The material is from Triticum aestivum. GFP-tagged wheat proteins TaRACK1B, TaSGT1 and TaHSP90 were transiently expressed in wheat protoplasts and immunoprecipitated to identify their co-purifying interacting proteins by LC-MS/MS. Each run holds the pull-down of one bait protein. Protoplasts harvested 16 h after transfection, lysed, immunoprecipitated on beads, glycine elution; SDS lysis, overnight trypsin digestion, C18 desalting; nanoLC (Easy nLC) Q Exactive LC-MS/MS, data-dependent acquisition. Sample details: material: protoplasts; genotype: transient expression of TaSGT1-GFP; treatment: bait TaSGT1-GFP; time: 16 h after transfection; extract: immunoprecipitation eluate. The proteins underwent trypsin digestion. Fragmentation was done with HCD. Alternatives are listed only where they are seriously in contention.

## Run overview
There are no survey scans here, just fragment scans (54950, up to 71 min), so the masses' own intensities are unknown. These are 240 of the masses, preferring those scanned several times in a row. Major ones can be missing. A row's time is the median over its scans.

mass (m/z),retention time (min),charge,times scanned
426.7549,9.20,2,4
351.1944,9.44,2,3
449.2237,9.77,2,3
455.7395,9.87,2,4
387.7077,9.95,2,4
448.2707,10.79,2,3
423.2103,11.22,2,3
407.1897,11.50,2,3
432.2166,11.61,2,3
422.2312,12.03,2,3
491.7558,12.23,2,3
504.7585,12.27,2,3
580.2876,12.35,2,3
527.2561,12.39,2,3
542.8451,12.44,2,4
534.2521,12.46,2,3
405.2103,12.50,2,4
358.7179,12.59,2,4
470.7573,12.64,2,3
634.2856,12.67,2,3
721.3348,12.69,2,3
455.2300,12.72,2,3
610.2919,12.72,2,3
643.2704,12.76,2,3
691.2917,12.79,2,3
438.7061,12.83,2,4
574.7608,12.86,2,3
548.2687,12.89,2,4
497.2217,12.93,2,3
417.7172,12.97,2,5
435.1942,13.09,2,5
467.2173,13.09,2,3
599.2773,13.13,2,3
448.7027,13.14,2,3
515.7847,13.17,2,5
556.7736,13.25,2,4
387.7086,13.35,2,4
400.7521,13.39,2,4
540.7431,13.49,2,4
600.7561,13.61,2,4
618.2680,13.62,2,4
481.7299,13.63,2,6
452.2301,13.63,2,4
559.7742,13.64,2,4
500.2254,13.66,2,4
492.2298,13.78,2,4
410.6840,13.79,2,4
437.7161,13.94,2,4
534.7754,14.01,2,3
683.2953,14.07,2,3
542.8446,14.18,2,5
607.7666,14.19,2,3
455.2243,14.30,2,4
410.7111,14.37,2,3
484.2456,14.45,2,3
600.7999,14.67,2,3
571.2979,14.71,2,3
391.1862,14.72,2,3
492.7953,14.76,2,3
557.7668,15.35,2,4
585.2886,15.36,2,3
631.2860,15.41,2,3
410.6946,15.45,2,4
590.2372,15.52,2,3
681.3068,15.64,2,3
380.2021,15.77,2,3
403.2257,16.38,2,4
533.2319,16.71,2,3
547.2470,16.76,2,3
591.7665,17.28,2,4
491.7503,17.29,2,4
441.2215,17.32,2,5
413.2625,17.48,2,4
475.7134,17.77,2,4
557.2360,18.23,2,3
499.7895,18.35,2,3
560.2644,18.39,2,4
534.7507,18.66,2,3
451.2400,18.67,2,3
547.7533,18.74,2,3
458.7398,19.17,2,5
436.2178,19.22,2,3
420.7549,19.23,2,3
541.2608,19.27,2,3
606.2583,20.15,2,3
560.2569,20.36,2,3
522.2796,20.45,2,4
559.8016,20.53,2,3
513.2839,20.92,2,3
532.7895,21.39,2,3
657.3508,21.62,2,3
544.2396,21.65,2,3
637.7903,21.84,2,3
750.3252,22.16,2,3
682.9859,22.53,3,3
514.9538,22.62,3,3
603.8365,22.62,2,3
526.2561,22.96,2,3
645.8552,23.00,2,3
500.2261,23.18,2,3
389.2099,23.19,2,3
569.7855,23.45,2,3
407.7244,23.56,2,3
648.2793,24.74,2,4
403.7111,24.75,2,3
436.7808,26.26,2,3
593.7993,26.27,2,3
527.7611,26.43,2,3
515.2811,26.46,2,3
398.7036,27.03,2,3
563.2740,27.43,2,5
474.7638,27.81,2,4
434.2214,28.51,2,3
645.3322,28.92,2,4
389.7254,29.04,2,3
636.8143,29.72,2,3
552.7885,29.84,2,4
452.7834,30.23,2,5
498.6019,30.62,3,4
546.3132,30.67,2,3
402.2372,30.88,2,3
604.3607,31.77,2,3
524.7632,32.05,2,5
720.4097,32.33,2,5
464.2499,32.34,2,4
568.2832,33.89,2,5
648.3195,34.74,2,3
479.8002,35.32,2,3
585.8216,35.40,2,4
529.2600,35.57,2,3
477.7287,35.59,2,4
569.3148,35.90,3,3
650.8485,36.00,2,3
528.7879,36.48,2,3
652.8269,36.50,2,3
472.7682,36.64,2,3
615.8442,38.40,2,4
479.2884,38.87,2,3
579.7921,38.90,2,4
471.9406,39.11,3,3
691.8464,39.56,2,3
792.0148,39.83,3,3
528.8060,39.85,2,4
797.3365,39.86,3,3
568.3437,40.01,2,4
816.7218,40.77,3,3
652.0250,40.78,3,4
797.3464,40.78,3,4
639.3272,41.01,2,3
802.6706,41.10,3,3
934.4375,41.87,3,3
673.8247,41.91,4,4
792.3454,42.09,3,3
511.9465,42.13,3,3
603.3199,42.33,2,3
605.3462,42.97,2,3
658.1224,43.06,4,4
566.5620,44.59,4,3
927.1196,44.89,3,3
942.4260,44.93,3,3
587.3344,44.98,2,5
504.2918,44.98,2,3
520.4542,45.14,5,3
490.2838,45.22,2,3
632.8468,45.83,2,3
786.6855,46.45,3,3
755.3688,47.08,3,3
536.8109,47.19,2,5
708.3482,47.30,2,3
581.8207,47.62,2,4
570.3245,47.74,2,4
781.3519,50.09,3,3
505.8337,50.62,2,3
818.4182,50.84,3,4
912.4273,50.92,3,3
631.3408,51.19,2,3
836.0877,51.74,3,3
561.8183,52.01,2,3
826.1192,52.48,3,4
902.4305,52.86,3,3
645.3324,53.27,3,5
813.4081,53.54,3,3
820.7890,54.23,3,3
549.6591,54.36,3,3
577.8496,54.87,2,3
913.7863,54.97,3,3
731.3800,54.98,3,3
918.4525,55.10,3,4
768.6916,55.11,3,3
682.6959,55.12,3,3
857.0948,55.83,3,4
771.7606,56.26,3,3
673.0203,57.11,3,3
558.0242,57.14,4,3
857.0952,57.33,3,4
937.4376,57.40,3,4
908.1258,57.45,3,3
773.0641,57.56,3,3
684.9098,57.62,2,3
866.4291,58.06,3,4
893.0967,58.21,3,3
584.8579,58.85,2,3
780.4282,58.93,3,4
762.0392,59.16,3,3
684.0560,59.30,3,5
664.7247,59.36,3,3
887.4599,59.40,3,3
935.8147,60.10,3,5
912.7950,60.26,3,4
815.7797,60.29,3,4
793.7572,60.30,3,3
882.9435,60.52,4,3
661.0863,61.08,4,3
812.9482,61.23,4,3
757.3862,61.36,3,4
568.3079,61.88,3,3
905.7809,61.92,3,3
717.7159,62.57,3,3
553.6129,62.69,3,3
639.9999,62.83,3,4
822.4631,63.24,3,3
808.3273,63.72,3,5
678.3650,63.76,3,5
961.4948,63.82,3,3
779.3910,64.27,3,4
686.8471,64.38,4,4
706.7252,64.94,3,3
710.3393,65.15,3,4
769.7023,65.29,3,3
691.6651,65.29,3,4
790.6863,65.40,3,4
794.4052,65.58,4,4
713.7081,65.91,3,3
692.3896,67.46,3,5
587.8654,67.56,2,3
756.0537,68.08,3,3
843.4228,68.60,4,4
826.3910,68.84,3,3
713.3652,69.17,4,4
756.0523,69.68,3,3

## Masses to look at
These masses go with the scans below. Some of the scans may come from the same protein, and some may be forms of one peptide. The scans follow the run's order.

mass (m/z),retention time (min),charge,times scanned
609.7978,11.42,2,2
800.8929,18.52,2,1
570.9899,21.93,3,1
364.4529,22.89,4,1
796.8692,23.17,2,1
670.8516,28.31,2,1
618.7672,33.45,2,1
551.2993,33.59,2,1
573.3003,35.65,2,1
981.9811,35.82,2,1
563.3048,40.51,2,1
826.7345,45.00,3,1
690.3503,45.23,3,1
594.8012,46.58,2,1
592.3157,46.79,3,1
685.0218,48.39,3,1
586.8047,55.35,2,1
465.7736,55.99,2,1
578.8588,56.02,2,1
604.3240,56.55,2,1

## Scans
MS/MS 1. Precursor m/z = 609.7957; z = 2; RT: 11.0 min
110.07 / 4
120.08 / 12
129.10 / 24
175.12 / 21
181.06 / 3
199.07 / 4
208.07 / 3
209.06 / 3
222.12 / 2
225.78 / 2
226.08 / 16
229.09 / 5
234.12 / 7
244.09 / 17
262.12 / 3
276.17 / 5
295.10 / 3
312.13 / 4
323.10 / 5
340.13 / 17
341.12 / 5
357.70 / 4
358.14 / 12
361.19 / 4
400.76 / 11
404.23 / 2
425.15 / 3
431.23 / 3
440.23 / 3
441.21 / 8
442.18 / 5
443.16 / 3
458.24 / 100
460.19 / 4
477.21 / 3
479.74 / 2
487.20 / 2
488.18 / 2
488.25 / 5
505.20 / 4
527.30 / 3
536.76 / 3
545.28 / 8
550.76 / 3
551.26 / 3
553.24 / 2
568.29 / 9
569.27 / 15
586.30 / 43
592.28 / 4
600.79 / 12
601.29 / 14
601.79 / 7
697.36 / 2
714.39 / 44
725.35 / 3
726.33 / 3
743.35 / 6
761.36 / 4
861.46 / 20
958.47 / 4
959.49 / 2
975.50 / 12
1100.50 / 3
Marked peaks: 458.24 [y4]; 714.39 [y6]; 586.30 [y5]; 175.12 [y1]; 861.46 [y7]; 340.13 [b3-H2O]; 244.09 [b2]; 226.08 [b2-H2O]; 569.27 [y5-NH3]; 601.29 [precursor-H2O++ 13C]; 120.08 [F immonium]; 358.14 [b3]; 975.50 [y8]; 600.79 [precursor-H2O++]; 568.29 [y5-H2O]; 441.21 [y4-NH3]; 545.28 [y9++]; 234.12 [internal NF-CO]; 743.35 [b6-H2O]; 488.25 [y8++]; 276.17 [internal FK]; 229.09 [internal NN]; 361.19 [y3]; 505.20 [b4]; 357.70 [y6++]; 761.36 [b6]; 958.47 [y8-NH3]; 262.12 [internal NF]; 440.23 [y4-H2O]; 431.23 [y7++]; 536.76 [y9-NH3++]; 477.21 [a4]; 479.74 [y8-NH3++]; 487.20 [b4-H2O]; 697.36 [y6-NH3]; 404.23 [internal FKQ]; 488.18 [b4-NH3]
Sequence: ENNFKQPGER
Confidence: secure, 99%

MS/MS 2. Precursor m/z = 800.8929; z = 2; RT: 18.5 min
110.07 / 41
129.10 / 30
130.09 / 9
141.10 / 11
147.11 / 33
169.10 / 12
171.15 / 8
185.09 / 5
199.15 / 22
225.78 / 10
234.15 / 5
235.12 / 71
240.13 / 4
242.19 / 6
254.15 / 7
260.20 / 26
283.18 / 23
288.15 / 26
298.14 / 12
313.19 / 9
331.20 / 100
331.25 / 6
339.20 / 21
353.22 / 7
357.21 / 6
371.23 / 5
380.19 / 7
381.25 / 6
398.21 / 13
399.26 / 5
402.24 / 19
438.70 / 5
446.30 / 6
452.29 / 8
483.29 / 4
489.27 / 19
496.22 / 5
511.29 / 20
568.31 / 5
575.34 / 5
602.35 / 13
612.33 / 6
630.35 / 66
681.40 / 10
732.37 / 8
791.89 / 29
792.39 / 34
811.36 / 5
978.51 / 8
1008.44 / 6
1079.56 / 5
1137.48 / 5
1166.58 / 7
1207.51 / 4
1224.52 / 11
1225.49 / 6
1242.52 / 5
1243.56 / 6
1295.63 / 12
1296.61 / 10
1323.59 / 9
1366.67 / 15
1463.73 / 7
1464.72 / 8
Marked peaks: 235.12 [b2]; 110.07 [H immonium]; 792.39 [precursor-NH3++]; 147.11 [y1]; 129.10 [y1-H2O]; 791.89 [precursor-H2O++]; 260.20 [y2]; 288.15 [b3-H2O]; 1366.67 [y13]; 298.14 [internal PAE]; 1295.63 [y12]; 169.10 [internal PA]; 1224.52 [b12-H2O]; 141.10 [internal PA-CO]; 130.09 [y1-NH3]; 1323.59 [b13-H2O]; 732.37 [y14++]; 1464.72 [y14 13C]; 978.51 [y9]; 1463.73 [y14]; 1166.58 [y11]; 1225.49 [b12-NH3]; 1008.44 [b10-H2O]; 446.30 [y4]; 242.19 [y2-H2O]; 1242.52 [b12]; 811.36 [b8]; 575.34 [y5]; 1079.56 [y10]; 1137.48 [b11-H2O]
Sequence: HPAESTSTTNESVLK
Confidence: secure, 99%

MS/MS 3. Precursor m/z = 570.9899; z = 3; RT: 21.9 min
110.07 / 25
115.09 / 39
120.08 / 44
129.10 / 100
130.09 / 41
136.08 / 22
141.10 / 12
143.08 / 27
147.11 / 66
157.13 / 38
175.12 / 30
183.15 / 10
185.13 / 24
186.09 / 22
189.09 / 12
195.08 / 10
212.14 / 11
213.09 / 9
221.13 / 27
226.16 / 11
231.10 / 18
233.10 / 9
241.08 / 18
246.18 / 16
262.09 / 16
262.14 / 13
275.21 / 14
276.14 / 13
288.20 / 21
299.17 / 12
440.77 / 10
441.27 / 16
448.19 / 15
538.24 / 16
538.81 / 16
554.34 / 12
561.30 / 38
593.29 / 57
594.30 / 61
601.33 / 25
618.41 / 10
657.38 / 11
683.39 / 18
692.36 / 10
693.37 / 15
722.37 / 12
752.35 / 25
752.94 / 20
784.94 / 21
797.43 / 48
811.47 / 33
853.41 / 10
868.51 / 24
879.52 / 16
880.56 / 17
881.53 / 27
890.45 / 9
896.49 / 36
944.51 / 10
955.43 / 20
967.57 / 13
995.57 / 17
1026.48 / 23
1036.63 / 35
Marked peaks: 115.09 [a2]; 1036.63 [y9]; 811.47 [y7]; 175.12 [y1]; 143.08 [b2]; 601.33 [y5]; 784.94 [y14++]; 288.20 [y2]
Sequence: AASGIM[+15.9949]KPKPISPELR
Confidence: probable, 90%

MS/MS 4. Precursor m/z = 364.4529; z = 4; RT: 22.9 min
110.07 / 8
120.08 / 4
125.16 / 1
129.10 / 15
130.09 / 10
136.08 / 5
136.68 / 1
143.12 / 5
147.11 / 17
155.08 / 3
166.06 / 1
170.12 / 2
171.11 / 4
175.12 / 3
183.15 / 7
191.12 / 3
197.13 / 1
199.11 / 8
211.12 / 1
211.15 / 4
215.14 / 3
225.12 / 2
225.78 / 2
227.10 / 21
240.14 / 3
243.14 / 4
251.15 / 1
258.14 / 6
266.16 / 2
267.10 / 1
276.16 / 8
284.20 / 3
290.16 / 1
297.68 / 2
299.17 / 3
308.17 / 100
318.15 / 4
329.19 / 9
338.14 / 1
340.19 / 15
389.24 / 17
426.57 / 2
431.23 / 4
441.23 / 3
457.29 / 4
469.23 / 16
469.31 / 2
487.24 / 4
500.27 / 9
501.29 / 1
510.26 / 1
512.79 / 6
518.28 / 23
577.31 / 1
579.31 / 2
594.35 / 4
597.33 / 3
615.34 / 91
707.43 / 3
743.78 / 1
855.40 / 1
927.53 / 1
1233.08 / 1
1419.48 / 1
Marked peaks: 329.19 [y3]; 110.07 [H immonium]; 512.79 [y9++]; 136.08 [Y immonium]; 143.12 [a2]; 594.35 [y5]; 171.11 [b2]; 457.29 [y4]; 431.23 [b4]; 175.12 [y1]; 284.20 [b3]; 707.43 [y6]; 297.68 [y5++]; 927.53 [y8]
Sequence: IGIM[+15.9949]PGYIHKPGR
Confidence: probable, 90%

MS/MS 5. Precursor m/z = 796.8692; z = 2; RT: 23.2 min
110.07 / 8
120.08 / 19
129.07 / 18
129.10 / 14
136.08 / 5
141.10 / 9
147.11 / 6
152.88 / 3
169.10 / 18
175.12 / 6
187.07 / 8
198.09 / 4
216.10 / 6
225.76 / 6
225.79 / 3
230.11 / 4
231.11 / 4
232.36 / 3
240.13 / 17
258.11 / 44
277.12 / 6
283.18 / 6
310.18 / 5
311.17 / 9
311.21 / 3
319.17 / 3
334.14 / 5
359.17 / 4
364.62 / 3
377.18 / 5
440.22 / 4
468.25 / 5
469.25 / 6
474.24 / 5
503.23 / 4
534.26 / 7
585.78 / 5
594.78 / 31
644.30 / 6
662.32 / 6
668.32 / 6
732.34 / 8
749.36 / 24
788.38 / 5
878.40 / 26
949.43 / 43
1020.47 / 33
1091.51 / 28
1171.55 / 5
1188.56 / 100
Marked peaks: 1188.56 [y12]; 258.11 [b3]; 949.43 [y9]; 1020.47 [y10]; 594.78 [y12++]; 1091.51 [y11]; 878.40 [y8]; 749.36 [y7]; 120.08 [F immonium]; 129.07 [b2]; 169.10 [internal PA]; 240.13 [internal PAA]; 311.17 [internal PAAA]; 141.10 [internal PA-CO]; 187.07 [internal GE]; 534.26 [y5]; 662.32 [y6]; 277.12 [internal EF]; 216.10 [internal SQ]; 668.32 [y13++]; 644.30 [b7]; 175.12 [y1]; 585.78 [y12-H2O++]; 334.14 [internal GEF]; 230.11 [a3]; 198.09 [internal SQ-H2O]; 319.17 [y3]
Sequence: AGEFPAAAESQSQSGR
Confidence: secure, 99%

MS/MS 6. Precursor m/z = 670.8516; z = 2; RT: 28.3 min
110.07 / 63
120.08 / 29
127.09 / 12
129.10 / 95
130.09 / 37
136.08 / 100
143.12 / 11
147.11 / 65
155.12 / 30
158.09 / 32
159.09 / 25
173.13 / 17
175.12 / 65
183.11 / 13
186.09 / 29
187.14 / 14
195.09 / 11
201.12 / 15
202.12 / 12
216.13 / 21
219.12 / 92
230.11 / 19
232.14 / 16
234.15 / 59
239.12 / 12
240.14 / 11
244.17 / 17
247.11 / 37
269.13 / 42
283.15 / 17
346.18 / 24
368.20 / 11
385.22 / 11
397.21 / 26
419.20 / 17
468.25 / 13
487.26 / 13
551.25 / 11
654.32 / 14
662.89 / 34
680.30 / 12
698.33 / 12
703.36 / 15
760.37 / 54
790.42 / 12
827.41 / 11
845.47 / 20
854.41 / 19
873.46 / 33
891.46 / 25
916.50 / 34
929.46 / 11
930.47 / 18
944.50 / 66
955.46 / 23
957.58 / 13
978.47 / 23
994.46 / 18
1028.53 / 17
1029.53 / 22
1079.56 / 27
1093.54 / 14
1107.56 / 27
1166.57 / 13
Marked peaks: 136.08 [Y immonium]; 129.10 [y1-H2O]; 944.50 [b9]; 147.11 [y1]; 234.15 [y2]; 760.37 [b7]; 130.09 [y1-NH3]; 916.50 [a9]; 873.46 [b8]; 120.08 [F immonium]; 1079.56 [a10]; 1107.56 [b10]; 397.21 [y3]; 216.13 [y2-H2O]; 845.47 [a8]; 419.20 [b3]; 703.36 [b6]; 468.25 [y4]
Sequence: RFDNAVGLAYSK
Confidence: secure, 99%

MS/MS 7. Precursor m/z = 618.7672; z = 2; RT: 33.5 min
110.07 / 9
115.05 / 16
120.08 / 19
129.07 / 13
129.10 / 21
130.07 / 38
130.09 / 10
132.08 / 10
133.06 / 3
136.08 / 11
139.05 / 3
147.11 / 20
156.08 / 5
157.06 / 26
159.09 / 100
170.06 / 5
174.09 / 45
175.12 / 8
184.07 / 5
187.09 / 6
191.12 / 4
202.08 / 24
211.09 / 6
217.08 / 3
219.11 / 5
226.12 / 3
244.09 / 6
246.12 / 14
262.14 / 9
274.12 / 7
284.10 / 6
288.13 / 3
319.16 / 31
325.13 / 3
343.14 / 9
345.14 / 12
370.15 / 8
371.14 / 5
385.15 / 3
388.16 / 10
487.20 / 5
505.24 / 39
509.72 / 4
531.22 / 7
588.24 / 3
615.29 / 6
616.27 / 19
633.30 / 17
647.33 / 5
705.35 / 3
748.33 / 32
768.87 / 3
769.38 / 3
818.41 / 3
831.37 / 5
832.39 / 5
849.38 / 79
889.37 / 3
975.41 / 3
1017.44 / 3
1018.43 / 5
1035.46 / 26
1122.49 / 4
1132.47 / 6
Marked peaks: 159.09 [W immonium]; 849.38 [y7]; 174.09 [a2]; 505.24 [y4]; 748.33 [y6]; 319.16 [y3]; 1035.46 [y8]; 202.08 [b2]; 129.10 [y1-H2O]; 147.11 [y1]; 616.27 [y5-NH3]; 633.30 [y5]; 246.12 [internal SW-CO]; 345.14 [internal TDQ]; 388.16 [b3]; 130.09 [y1-NH3]; 262.14 [y2]; 370.15 [b3-H2O]; 531.22 [internal WTDQ]; 274.12 [internal SW]; 244.09 [internal DQ]; 615.29 [y5-H2O]; 831.37 [y7-H2O]; 371.14 [b3-NH3]; 487.20 [internal DQWG]; 1018.43 [y8-NH3]; 184.07 [b2-H2O]; 1122.49 [y9]; 509.72 [y8-NH3++]; 217.08 [internal TD]; 288.13 [internal WT]; 1017.44 [y8-H2O]
Sequence: NSWTDQWGDK
Confidence: secure, 99%

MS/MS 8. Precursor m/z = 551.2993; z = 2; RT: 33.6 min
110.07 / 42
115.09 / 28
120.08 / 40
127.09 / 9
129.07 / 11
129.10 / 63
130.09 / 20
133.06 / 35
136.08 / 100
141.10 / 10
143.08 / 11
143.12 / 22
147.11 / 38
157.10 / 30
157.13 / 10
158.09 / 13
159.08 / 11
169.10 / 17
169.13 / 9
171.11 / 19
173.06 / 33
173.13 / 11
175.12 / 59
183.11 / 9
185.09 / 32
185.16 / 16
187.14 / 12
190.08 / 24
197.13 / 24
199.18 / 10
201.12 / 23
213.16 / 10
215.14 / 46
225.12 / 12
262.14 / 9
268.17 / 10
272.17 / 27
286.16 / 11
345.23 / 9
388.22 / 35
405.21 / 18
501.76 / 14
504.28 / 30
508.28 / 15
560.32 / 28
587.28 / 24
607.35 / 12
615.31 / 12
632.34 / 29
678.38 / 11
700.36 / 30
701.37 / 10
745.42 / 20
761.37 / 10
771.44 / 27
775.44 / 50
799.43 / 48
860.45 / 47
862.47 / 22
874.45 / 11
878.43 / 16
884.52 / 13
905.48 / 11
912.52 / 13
Marked peaks: 129.10 [y1-H2O]; 775.44 [y7]; 120.08 [F immonium]; 147.11 [y1]; 388.22 [y7++]; 115.09 [a2]; 862.47 [y8]; 130.09 [y1-NH3]; 508.28 [y4]; 607.35 [y5]; 678.38 [y6]; 143.08 [b2]; 262.14 [y2]
Sequence: AAPSPAVFVDK
Confidence: secure, 99%

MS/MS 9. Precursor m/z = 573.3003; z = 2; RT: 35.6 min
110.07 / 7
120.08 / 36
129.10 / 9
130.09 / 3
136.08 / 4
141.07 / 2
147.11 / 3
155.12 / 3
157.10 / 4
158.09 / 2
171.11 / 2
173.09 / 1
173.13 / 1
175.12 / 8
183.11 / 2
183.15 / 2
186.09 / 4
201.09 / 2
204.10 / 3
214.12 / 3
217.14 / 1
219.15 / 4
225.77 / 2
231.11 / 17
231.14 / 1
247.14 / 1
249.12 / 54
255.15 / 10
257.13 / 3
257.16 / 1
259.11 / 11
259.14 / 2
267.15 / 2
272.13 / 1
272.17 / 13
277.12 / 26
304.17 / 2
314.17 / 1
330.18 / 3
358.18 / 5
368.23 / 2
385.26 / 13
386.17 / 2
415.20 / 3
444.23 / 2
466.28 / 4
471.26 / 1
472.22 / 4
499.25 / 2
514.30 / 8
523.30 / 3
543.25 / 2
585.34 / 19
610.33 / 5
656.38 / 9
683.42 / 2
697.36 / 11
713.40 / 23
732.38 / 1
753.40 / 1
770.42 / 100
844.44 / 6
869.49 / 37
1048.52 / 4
Marked peaks: 770.42 [y8]; 249.12 [a2]; 869.49 [y9]; 120.08 [F immonium]; 277.12 [b2]; 713.40 [y7]; 585.34 [y5]; 272.17 [y2]; 385.26 [y3]; 259.11 [b2-H2O]; 255.15 [y2-NH3]; 656.38 [y6]; 514.30 [y4]; 175.12 [y1]; 358.18 [b3-H2O]; 219.15 [internal FV-CO]; 472.22 [b5-H2O]; 415.20 [b4-H2O]; 214.12 [internal VGG]; 257.13 [internal GGAA]; 368.23 [y3-NH3]; 158.09 [y1-NH3]; 201.09 [internal AE]; 543.25 [b6-H2O]; 753.40 [y8-NH3]; 247.14 [internal FV]; 173.09 [internal AE-CO]; 314.17 [internal AEL]
Sequence: EFVGGAAELPR
Confidence: secure, 99%
Probably mixed in: VGFFSSGPPPR [z=2] - 157.10 [b2]; 304.17 [b3]; 466.28 [y4]; 523.30 [y5]; 610.33 [y6]; 697.36 [y7]; 1048.52 [y10]

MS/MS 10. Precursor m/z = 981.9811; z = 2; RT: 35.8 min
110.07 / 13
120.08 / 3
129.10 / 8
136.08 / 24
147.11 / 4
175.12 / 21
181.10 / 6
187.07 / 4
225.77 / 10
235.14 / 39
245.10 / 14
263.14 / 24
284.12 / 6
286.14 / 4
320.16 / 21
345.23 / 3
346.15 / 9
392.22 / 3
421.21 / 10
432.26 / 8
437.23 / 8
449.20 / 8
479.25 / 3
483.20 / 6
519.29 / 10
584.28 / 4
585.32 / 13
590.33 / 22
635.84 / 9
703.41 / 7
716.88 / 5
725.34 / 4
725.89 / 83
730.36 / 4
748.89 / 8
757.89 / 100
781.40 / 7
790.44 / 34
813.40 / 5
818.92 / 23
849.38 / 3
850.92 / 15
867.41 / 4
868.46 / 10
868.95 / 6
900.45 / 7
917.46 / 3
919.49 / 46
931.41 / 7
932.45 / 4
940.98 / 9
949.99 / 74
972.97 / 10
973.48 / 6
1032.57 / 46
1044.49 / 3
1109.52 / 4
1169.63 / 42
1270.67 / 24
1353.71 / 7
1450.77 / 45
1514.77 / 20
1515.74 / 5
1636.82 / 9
Marked peaks: 757.89 [y14++]; 725.89 [y14-CH4SO++]; 949.99 [precursor-CH4SO++]; 919.49 [y9]; 1032.57 [y10]; 1450.77 [y14-CH4SO]; 1169.63 [y11]; 235.14 [a2]; 790.44 [y8]; 136.08 [Y immonium]; 263.14 [b2]; 1270.67 [y12]; 818.92 [y16-CH4SO++]; 590.33 [y6]; 175.12 [y1]; 320.16 [b3]; 1514.77 [y14]; 850.92 [y16++]; 245.10 [internal PM[+15.9949]]; 585.32 [y11++]; 110.07 [H immonium]; 519.29 [y5]; 421.21 [a4]; 346.15 [internal PM[+15.9949]T]; 635.84 [y12++]; 449.20 [b4]; 432.26 [y4]; 748.89 [y14-H2O++]; 1353.71 [y13-CH4SO]; 900.45 [y17++]; 703.41 [y7]; 483.20 [internal PM[+15.9949]TH]; 284.12 [internal GEP]; 813.40 [y15-H2O++]; 1109.52 [b10-CH4SO]; 286.14 [internal VGE]; 187.07 [internal GE]; 1044.49 [b9]; 345.23 [y3]
Sequence: YVGEPM[+15.9949]THLESIASSAVR
Confidence: secure, 99%

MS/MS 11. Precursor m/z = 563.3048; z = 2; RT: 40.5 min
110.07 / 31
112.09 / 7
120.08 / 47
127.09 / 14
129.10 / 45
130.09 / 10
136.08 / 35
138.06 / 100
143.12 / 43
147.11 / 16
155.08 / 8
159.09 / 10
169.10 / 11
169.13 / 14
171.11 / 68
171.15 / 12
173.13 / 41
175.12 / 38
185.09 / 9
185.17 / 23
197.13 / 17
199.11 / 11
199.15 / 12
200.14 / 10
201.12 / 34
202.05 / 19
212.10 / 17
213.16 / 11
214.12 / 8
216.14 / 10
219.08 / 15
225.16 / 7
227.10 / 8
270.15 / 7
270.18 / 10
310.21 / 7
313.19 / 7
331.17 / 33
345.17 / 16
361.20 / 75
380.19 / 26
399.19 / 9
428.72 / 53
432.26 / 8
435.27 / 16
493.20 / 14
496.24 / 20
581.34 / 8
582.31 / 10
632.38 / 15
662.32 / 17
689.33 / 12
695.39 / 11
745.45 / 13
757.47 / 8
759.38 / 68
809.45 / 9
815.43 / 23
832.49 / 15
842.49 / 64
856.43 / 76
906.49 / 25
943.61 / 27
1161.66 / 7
Marked peaks: 856.43 [y7]; 361.20 [y2]; 759.38 [y6]; 171.11 [b2]; 428.72 [y7++]; 143.12 [a2]; 175.12 [y1]; 380.19 [y6++]; 496.24 [internal PPSVD]; 662.32 [y5]; 632.38 [b7-H2O]; 270.18 [b3]; 159.09 [W immonium]; 399.19 [internal PSVD]; 112.09 [R-NH3 immonium]
Sequence: AVVPPSVDWR
Confidence: secure, 99%

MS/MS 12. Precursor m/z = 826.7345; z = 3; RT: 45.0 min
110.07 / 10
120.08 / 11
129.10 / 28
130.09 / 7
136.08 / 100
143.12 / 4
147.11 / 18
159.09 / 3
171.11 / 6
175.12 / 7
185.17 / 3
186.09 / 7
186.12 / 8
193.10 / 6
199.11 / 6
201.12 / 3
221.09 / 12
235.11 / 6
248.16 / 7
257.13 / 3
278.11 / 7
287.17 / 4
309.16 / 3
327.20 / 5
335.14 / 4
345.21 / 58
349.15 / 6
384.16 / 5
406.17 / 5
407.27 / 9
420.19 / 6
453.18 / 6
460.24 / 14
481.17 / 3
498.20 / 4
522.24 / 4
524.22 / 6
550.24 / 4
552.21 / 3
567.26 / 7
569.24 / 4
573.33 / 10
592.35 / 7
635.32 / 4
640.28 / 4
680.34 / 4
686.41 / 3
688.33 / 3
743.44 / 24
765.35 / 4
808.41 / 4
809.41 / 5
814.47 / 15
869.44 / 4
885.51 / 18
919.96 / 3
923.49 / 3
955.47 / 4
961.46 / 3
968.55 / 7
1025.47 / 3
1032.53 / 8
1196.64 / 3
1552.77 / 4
Marked peaks: 136.08 [Y immonium]; 345.21 [y3]; 129.10 [y1-H2O]; 743.44 [y7]; 885.51 [y9]; 147.11 [y1]; 814.47 [y8]; 460.24 [y4]; 221.09 [b2]; 573.33 [y5]; 1032.53 [y10]; 186.12 [internal GK]; 278.11 [internal YN]; 248.16 [y2]; 186.09 [internal NA]; 130.09 [y1-NH3]; 349.15 [internal YNA]; 171.11 [internal GI]; 193.10 [a2]; 420.19 [internal YNAA]; 199.11 [internal PT]; 327.20 [y3-H2O]; 384.16 [b3]; 406.17 [internal GYNA]; 569.24 [b5]; 1552.77 [y14]; 335.14 [internal GYN]; 287.17 [internal TGK]; 498.20 [b4]; 640.28 [b6]; 143.12 [internal GI-CO]; 869.44 [y16++]; 919.96 [y17++]; 686.41 [y6]; 257.13 [internal NAA]; 481.17 [b4-NH3]; 552.21 [b5-NH3]
Sequence: YGYNAATGKYEDLM[+15.9949]AAGIIDPTK
Confidence: secure, 99%

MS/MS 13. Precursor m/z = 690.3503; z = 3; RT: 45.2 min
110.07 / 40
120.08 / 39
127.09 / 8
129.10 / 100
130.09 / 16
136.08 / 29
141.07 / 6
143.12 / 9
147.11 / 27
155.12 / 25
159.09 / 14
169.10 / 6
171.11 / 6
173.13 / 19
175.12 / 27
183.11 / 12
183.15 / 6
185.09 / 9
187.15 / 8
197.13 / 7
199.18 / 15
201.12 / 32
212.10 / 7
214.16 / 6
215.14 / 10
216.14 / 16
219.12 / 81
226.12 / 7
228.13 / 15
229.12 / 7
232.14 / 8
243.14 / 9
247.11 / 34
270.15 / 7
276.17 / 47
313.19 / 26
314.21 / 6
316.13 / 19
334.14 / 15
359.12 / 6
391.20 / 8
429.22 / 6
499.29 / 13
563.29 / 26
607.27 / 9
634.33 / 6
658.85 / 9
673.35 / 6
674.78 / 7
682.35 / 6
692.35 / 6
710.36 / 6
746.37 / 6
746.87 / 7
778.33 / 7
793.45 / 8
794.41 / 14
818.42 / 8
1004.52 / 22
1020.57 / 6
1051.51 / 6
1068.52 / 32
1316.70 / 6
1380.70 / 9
Marked peaks: 129.10 [y1-H2O]; 219.12 [a2]; 120.08 [F immonium]; 247.11 [b2]; 1068.52 [y9]; 147.11 [y1]; 563.29 [y5]; 313.19 [internal PSK]; 1004.52 [y9-CH4SO]; 316.13 [b3-H2O]; 130.09 [y1-NH3]; 334.14 [b3]; 499.29 [y5-CH4SO]; 183.11 [b2-CH4SO]; 1380.70 [y12]; 746.87 [y13-NH3++]; 270.15 [b3-CH4SO]; 314.21 [internal SIL]; 1316.70 [y12-CH4SO]; 746.37 [y13-H2O++]; 710.36 [y6]
Sequence: M[+15.9949]VSILEPSKPNFFPAM[+15.9949]TK
Confidence: probable, 90%

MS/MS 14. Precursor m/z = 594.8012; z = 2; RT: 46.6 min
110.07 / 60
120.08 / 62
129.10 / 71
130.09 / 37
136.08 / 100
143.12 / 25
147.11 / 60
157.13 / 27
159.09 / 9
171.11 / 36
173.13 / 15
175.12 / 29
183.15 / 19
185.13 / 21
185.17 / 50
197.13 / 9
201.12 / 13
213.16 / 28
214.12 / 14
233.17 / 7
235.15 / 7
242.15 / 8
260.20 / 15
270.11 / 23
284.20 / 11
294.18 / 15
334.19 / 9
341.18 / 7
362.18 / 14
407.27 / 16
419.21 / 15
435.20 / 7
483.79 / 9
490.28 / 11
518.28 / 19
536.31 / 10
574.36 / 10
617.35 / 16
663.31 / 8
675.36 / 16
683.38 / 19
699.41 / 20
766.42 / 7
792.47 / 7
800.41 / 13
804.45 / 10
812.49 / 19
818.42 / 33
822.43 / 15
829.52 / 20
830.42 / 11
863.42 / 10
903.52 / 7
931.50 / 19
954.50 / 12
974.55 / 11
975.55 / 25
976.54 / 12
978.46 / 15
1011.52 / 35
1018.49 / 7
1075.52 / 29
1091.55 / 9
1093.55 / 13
Marked peaks: 129.10 [y1-H2O]; 120.08 [F immonium]; 147.11 [y1]; 130.09 [y1-NH3]; 171.11 [b2]; 1011.52 [y9-CH4SO]; 1075.52 [y9]; 143.12 [a2]; 683.38 [y5]; 407.27 [y3]; 294.18 [y2]; 954.50 [y8-CH4SO]; 830.42 [y6]; 536.31 [y4]; 341.18 [b4-H2O]; 1018.49 [y8]; 766.42 [y6-CH4SO]
Sequence: IGSTM[+15.9949]FELFK
Confidence: secure, 99%

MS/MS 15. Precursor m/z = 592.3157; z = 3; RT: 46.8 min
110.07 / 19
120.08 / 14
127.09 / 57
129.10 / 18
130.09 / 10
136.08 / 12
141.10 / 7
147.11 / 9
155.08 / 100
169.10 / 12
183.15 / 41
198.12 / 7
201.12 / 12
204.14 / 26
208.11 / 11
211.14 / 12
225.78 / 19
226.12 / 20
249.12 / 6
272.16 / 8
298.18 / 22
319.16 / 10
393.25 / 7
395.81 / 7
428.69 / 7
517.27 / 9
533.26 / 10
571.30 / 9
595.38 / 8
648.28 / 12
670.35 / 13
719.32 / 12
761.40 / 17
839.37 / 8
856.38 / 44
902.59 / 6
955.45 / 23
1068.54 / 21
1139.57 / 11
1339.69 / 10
Marked peaks: 155.08 [b2]; 127.09 [a2]; 856.38 [y8]; 183.15 [internal PL-CO]; 204.14 [y2]; 955.45 [y9]; 298.18 [internal PLS]; 1068.54 [y10]; 226.12 [b3]; 110.07 [H immonium]; 129.10 [y1-H2O]; 670.35 [y13++]; 169.10 [internal PA]; 211.14 [internal PL]; 719.32 [y7]; 648.28 [y6]; 201.12 [internal LS]; 208.11 [b3-H2O]; 1139.57 [y11]; 319.16 [y3]; 533.26 [y5]; 130.09 [y1-NH3]; 1339.69 [y13]; 147.11 [y1]; 595.38 [internal PLSLAL]; 272.16 [internal SLA]; 198.12 [a3]; 141.10 [internal PA-CO]; 428.69 [y8++]
Sequence: GPAPLSLALVHADVDDGK
Confidence: secure, 99%

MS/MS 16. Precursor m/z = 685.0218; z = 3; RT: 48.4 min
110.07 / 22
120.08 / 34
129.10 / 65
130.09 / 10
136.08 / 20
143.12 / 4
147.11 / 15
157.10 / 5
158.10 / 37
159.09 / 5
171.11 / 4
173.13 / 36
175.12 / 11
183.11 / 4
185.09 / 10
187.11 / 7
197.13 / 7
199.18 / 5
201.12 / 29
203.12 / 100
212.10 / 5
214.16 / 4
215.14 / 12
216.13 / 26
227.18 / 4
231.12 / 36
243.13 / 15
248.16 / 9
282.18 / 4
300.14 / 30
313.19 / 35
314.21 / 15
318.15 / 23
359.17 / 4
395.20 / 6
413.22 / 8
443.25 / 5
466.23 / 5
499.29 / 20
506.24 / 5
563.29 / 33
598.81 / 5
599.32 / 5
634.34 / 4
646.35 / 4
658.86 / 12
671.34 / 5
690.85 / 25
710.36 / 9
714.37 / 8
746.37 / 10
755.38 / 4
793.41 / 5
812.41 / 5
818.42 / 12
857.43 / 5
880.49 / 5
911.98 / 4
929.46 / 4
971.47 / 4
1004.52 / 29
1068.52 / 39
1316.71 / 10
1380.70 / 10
Compared with scan 13, this peptide measures about 15.99 Da lighter. Recurring here: scan 13's y1, y5, y6, y9 and y12.
Marked peaks: 203.12 [a2]; 129.10 [y1-H2O]; 1068.52 [y9]; 173.13 [internal SI-CO]; 231.12 [b2]; 313.19 [internal PSK]; 120.08 [F immonium]; 563.29 [y5]; 300.14 [b3-H2O]; 1004.52 [y9-CH4SO]; 201.12 [internal SI]; 216.13 [internal SK]; 690.85 [y12++]; 318.15 [b3]; 499.29 [y5-CH4SO]; 147.11 [y1]; 314.21 [internal SIL]; 243.13 [internal LE]; 215.14 [internal LE-CO]; 658.86 [y12-CH4SO++]; 185.09 [internal PS]; 746.37 [y13-H2O++]; 130.09 [y1-NH3]; 1316.71 [y12-CH4SO]; 1380.70 [y12]; 710.36 [y6]; 248.16 [y2]; 413.22 [b4-H2O]; 187.11 [internal VS]; 395.20 [y3]; 157.10 [internal PS-CO]; 199.18 [internal IL-CO]; 466.23 [y4]; 443.25 [internal SILE]; 212.10 [internal PN]; 506.24 [internal PNFF]; 646.35 [y6-CH4SO]; 227.18 [internal IL]; 971.47 [y8]; 359.17 [internal PNF]; 183.11 [internal SI-H2O]; 911.98 [y16++]; 755.38 [y13++]
Sequence: MVSILEPSKPNFFPAM[+15.9949]TK
Confidence: secure, 99%

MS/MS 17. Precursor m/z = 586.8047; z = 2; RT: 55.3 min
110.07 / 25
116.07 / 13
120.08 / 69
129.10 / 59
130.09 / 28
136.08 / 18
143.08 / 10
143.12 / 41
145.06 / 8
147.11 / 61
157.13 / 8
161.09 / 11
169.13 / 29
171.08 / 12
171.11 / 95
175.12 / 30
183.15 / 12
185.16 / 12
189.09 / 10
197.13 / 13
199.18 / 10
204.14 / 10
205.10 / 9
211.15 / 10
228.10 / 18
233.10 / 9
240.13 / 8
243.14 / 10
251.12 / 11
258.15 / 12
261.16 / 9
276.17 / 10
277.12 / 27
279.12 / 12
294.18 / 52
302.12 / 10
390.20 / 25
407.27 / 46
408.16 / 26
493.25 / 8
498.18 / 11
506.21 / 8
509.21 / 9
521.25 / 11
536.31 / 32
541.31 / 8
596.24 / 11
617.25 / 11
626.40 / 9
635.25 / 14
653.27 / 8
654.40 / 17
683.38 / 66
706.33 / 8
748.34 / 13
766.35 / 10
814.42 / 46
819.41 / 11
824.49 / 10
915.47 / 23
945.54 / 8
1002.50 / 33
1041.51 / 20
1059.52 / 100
Compared with scan 14, this peptide measures about 15.99 Da lighter. Shared peaks include scan 14's b2, y1, y2, y3, y4 and y5. Shifted by that mass: scan 14's y6 to 814.42, y8 to 1002.50, y9 to 1059.52.
Marked peaks: 1059.52 [y9]; 171.11 [b2]; 120.08 [F immonium]; 683.38 [y5]; 147.11 [y1]; 129.10 [y1-H2O]; 294.18 [y2]; 814.42 [y6]; 407.27 [y3]; 143.12 [a2]; 1002.50 [y8]; 536.31 [y4]; 130.09 [y1-NH3]; 277.12 [internal FE]; 408.16 [internal MFE]; 390.20 [internal FEL]; 915.47 [y7]; 1041.51 [y9-H2O]; 748.34 [b7-H2O]; 279.12 [internal MF]; 258.15 [b3]; 171.08 [internal ST-H2O]; 161.09 [internal ST-CO]; 251.12 [internal MF-CO]; 243.14 [internal EL]; 189.09 [internal ST]; 276.17 [y2-H2O]; 766.35 [b7]; 509.21 [internal TMFE]; 233.10 [internal TM]; 261.16 [internal LF]; 205.10 [internal TM-CO]; 240.13 [b3-H2O]; 145.06 [internal GS]
Sequence: IGSTMFELFK
Confidence: secure, 99%

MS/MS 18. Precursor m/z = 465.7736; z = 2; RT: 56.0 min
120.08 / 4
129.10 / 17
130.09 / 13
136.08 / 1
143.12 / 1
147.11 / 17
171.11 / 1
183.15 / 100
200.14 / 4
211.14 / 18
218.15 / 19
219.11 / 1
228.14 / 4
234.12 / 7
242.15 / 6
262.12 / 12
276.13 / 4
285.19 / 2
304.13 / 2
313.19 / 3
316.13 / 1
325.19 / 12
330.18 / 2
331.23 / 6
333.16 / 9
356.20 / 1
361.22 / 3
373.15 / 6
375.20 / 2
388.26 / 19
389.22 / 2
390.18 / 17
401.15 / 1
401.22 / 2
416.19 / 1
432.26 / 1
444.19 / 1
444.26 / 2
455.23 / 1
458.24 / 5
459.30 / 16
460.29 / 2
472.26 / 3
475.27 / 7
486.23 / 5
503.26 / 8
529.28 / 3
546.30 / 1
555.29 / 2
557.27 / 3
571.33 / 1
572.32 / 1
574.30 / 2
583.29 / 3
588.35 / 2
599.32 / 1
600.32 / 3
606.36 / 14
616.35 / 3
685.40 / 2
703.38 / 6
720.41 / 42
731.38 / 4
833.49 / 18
Marked peaks: 183.15 [a2]; 720.41 [y7]; 218.15 [y2]; 388.26 [y4]; 833.49 [y8]; 211.14 [b2]; 147.11 [y1]; 129.10 [y1-H2O]; 390.18 [internal NFAG]; 459.30 [y5]; 606.36 [y6]; 130.09 [y1-NH3]; 325.19 [b3]; 262.12 [internal NF]; 333.16 [internal NFA]; 234.12 [internal NF-CO]; 331.23 [y3]; 242.15 [internal AGL]; 703.38 [y7-NH3]; 228.14 [internal IN]; 120.08 [F immonium]; 200.14 [y2-H2O]; 276.13 [internal FAG]; 600.32 [b6]; 472.26 [b4]; 583.29 [b6-NH3]; 313.19 [internal AGLA]; 375.20 [internal INF]; 444.26 [a4]; 171.11 [internal GL]; 219.11 [internal FA]; 572.32 [a6]; 143.12 [internal GL-CO]; 455.23 [b4-NH3]
Sequence: PINFAGLAK
Confidence: secure, 99%

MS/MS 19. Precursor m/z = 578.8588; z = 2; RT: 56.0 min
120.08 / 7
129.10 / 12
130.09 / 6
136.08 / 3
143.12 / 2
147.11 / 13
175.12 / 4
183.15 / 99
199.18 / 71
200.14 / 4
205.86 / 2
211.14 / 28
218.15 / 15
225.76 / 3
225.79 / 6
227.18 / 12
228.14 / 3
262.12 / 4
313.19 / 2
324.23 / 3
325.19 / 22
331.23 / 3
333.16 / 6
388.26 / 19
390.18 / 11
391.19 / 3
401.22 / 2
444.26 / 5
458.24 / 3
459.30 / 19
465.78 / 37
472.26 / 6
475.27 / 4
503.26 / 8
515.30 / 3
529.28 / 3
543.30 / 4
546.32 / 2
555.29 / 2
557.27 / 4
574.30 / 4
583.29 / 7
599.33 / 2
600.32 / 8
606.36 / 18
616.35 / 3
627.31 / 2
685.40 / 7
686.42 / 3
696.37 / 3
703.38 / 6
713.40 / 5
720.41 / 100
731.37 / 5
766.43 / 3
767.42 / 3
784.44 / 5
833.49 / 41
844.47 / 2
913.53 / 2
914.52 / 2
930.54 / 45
Against scan 18, this peptide measures about 226.17 Da heavier. The peaks in common include that scan's y1, y2, y3, y4, y5, y6, y7 and y8.
Marked peaks: 720.41 [y7]; 183.15 [internal LP-CO]; 199.18 [a2]; 930.54 [y9]; 833.49 [y8]; 465.78 [y9++]; 211.14 [internal LP]; 325.19 [internal PIN]; 459.30 [y5]; 388.26 [y4]; 606.36 [y6]; 218.15 [y2]; 147.11 [y1]; 227.18 [b2]; 129.10 [y1-H2O]; 390.18 [internal NFAG]; 600.32 [internal PINFAG]; 120.08 [F immonium]; 130.09 [y1-NH3]; 703.38 [y7-NH3]; 472.26 [internal PINF]; 333.16 [internal NFA]; 262.12 [internal NF]; 543.30 [internal PINFA]; 200.14 [y2-H2O]; 228.14 [internal IN]; 331.23 [y3]; 324.23 [b3]; 313.19 [internal AGLA]
Sequence: LLPINFAGLAK
Confidence: secure, 99%

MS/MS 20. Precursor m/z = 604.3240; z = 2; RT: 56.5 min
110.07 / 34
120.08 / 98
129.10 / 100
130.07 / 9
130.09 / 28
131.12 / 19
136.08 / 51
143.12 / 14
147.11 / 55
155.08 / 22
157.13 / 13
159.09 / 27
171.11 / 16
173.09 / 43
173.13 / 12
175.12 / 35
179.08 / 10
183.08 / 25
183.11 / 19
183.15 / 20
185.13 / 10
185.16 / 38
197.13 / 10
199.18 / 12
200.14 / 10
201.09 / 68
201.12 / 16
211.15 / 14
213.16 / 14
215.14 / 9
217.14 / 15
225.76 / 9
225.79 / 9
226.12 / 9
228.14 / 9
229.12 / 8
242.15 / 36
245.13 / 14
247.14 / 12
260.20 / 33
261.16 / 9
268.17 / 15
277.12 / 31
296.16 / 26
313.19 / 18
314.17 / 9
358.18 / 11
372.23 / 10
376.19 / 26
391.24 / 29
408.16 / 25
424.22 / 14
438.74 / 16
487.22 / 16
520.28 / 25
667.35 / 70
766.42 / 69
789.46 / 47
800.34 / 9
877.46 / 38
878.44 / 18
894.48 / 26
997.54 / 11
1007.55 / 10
Marked peaks: 129.10 [y1-H2O]; 120.08 [F immonium]; 667.35 [y5]; 766.42 [y6]; 201.09 [b2]; 147.11 [y1]; 173.09 [a2]; 877.46 [y7-NH3]; 242.15 [internal LQ]; 260.20 [y2]; 277.12 [internal FE]; 391.24 [y3]; 130.09 [y1-NH3]; 894.48 [y7]; 296.16 [b3-H2O]; 376.19 [internal VFE]; 520.28 [y4]; 183.08 [b2-H2O]; 408.16 [internal FEM]; 313.19 [internal ALQ]; 438.74 [y7-H2O++]; 245.13 [internal ML]; 424.22 [b4-H2O]; 157.13 [internal AL-CO]; 247.14 [internal VF]; 358.18 [internal VFE-H2O]; 200.14 [internal QV-CO]; 185.13 [internal AL]; 314.17 [b3]; 228.14 [internal QV]
Sequence: EALQVFEMLK
Confidence: secure, 99%

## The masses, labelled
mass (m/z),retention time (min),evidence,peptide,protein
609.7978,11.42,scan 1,ENNFKQPGER,-
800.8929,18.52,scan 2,HPAESTSTTNESVLK,Pyruvate kinase (A0A9R1HU34)
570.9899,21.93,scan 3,AASGIM[+15.9949]KPKPISPELR,DM2 domain-containing protein (A0A9R1H2Y7)
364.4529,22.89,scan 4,IGIM[+15.9949]PGYIHKPGR,"Succinate--CoA ligase [ADP-forming] subunit alpha, mitochondrial (A0A9R1JF17)"
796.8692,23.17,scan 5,AGEFPAAAESQSQSGR,Pentacotripeptide-repeat region of PRORP domain-containing protein (A0A9R1GTG1)
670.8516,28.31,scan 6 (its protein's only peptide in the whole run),RFDNAVGLAYSK,Secretory protein (A0A3B6NKN6) (rests on one peptide)
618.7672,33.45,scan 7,NSWTDQWGDK,Uncharacterized protein (A0A9R1N3C1)
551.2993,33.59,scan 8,AAPSPAVFVDK,"Succinate--CoA ligase [ADP-forming] subunit alpha, mitochondrial (A0A9R1JF17)"
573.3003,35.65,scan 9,EFVGGAAELPR,DM2 domain-containing protein (A0A9R1H2Y7)
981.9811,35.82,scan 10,YVGEPM[+15.9949]THLESIASSAVR,Pyruvate kinase (A0A9R1HU34)
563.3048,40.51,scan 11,AVVPPSVDWR,Uncharacterized protein (A0A9R1N3C1)
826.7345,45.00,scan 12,YGYNAATGKYEDLM[+15.9949]AAGIIDPTK,-
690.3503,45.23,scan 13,M[+15.9949]VSILEPSKPNFFPAM[+15.9949]TK,Pyruvate kinase (A0A9R1HU34)
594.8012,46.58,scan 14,IGSTM[+15.9949]FELFK,"Succinate--CoA ligase [ADP-forming] subunit alpha, mitochondrial (A0A9R1JF17)"
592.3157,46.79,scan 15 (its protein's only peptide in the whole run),GPAPLSLALVHADVDDGK,petC (rests on one peptide)
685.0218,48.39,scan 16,MVSILEPSKPNFFPAM[+15.9949]TK,Pyruvate kinase (A0A9R1HU34)
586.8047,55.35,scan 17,IGSTMFELFK,"Succinate--CoA ligase [ADP-forming] subunit alpha, mitochondrial (A0A9R1JF17)"
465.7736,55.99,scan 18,PINFAGLAK,Pyruvate kinase (A0A9R1HU34)
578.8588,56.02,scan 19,LLPINFAGLAK,Pyruvate kinase (A0A9R1HU34)
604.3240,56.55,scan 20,EALQVFEMLK,Pentacotripeptide-repeat region of PRORP domain-containing protein (A0A9R1GTG1)

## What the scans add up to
- Scans 2, 10, 13, 16, 18 and 19: 5 peptides of Pyruvate kinase (CFC21_065086, A0A9R1HU34). These scans cover residues 14-31, 130-140, 386-403 and 476-490 of its 527 residues.
- Scans 3 and 9: 2 peptides of DM2 domain-containing protein (CFC21_064824, A0A9R1H2Y7). These scans cover residues 73-99 of its 155 residues.
- Scans 4, 8, 14 and 17: 3 peptides of Succinate--CoA ligase [ADP-forming] subunit alpha, mitochondrial (CAMPLR22A2D_LOCUS1831, A0A9R1JF17). These scans cover residues 30-40, 169-181 and 315-324 of its 330 residues.
- Scans 5 and 20: 2 peptides of Pentacotripeptide-repeat region of PRORP domain-containing protein (CFC21_061303, A0A9R1GTG1). These scans cover residues 111-126 and 169-178 of its 541 residues.
- Scans 7 and 11: 2 peptides of Uncharacterized protein (CFC21_100826, A0A9R1N3C1). These scans cover residues 159-168 and 351-360 of its 386 residues.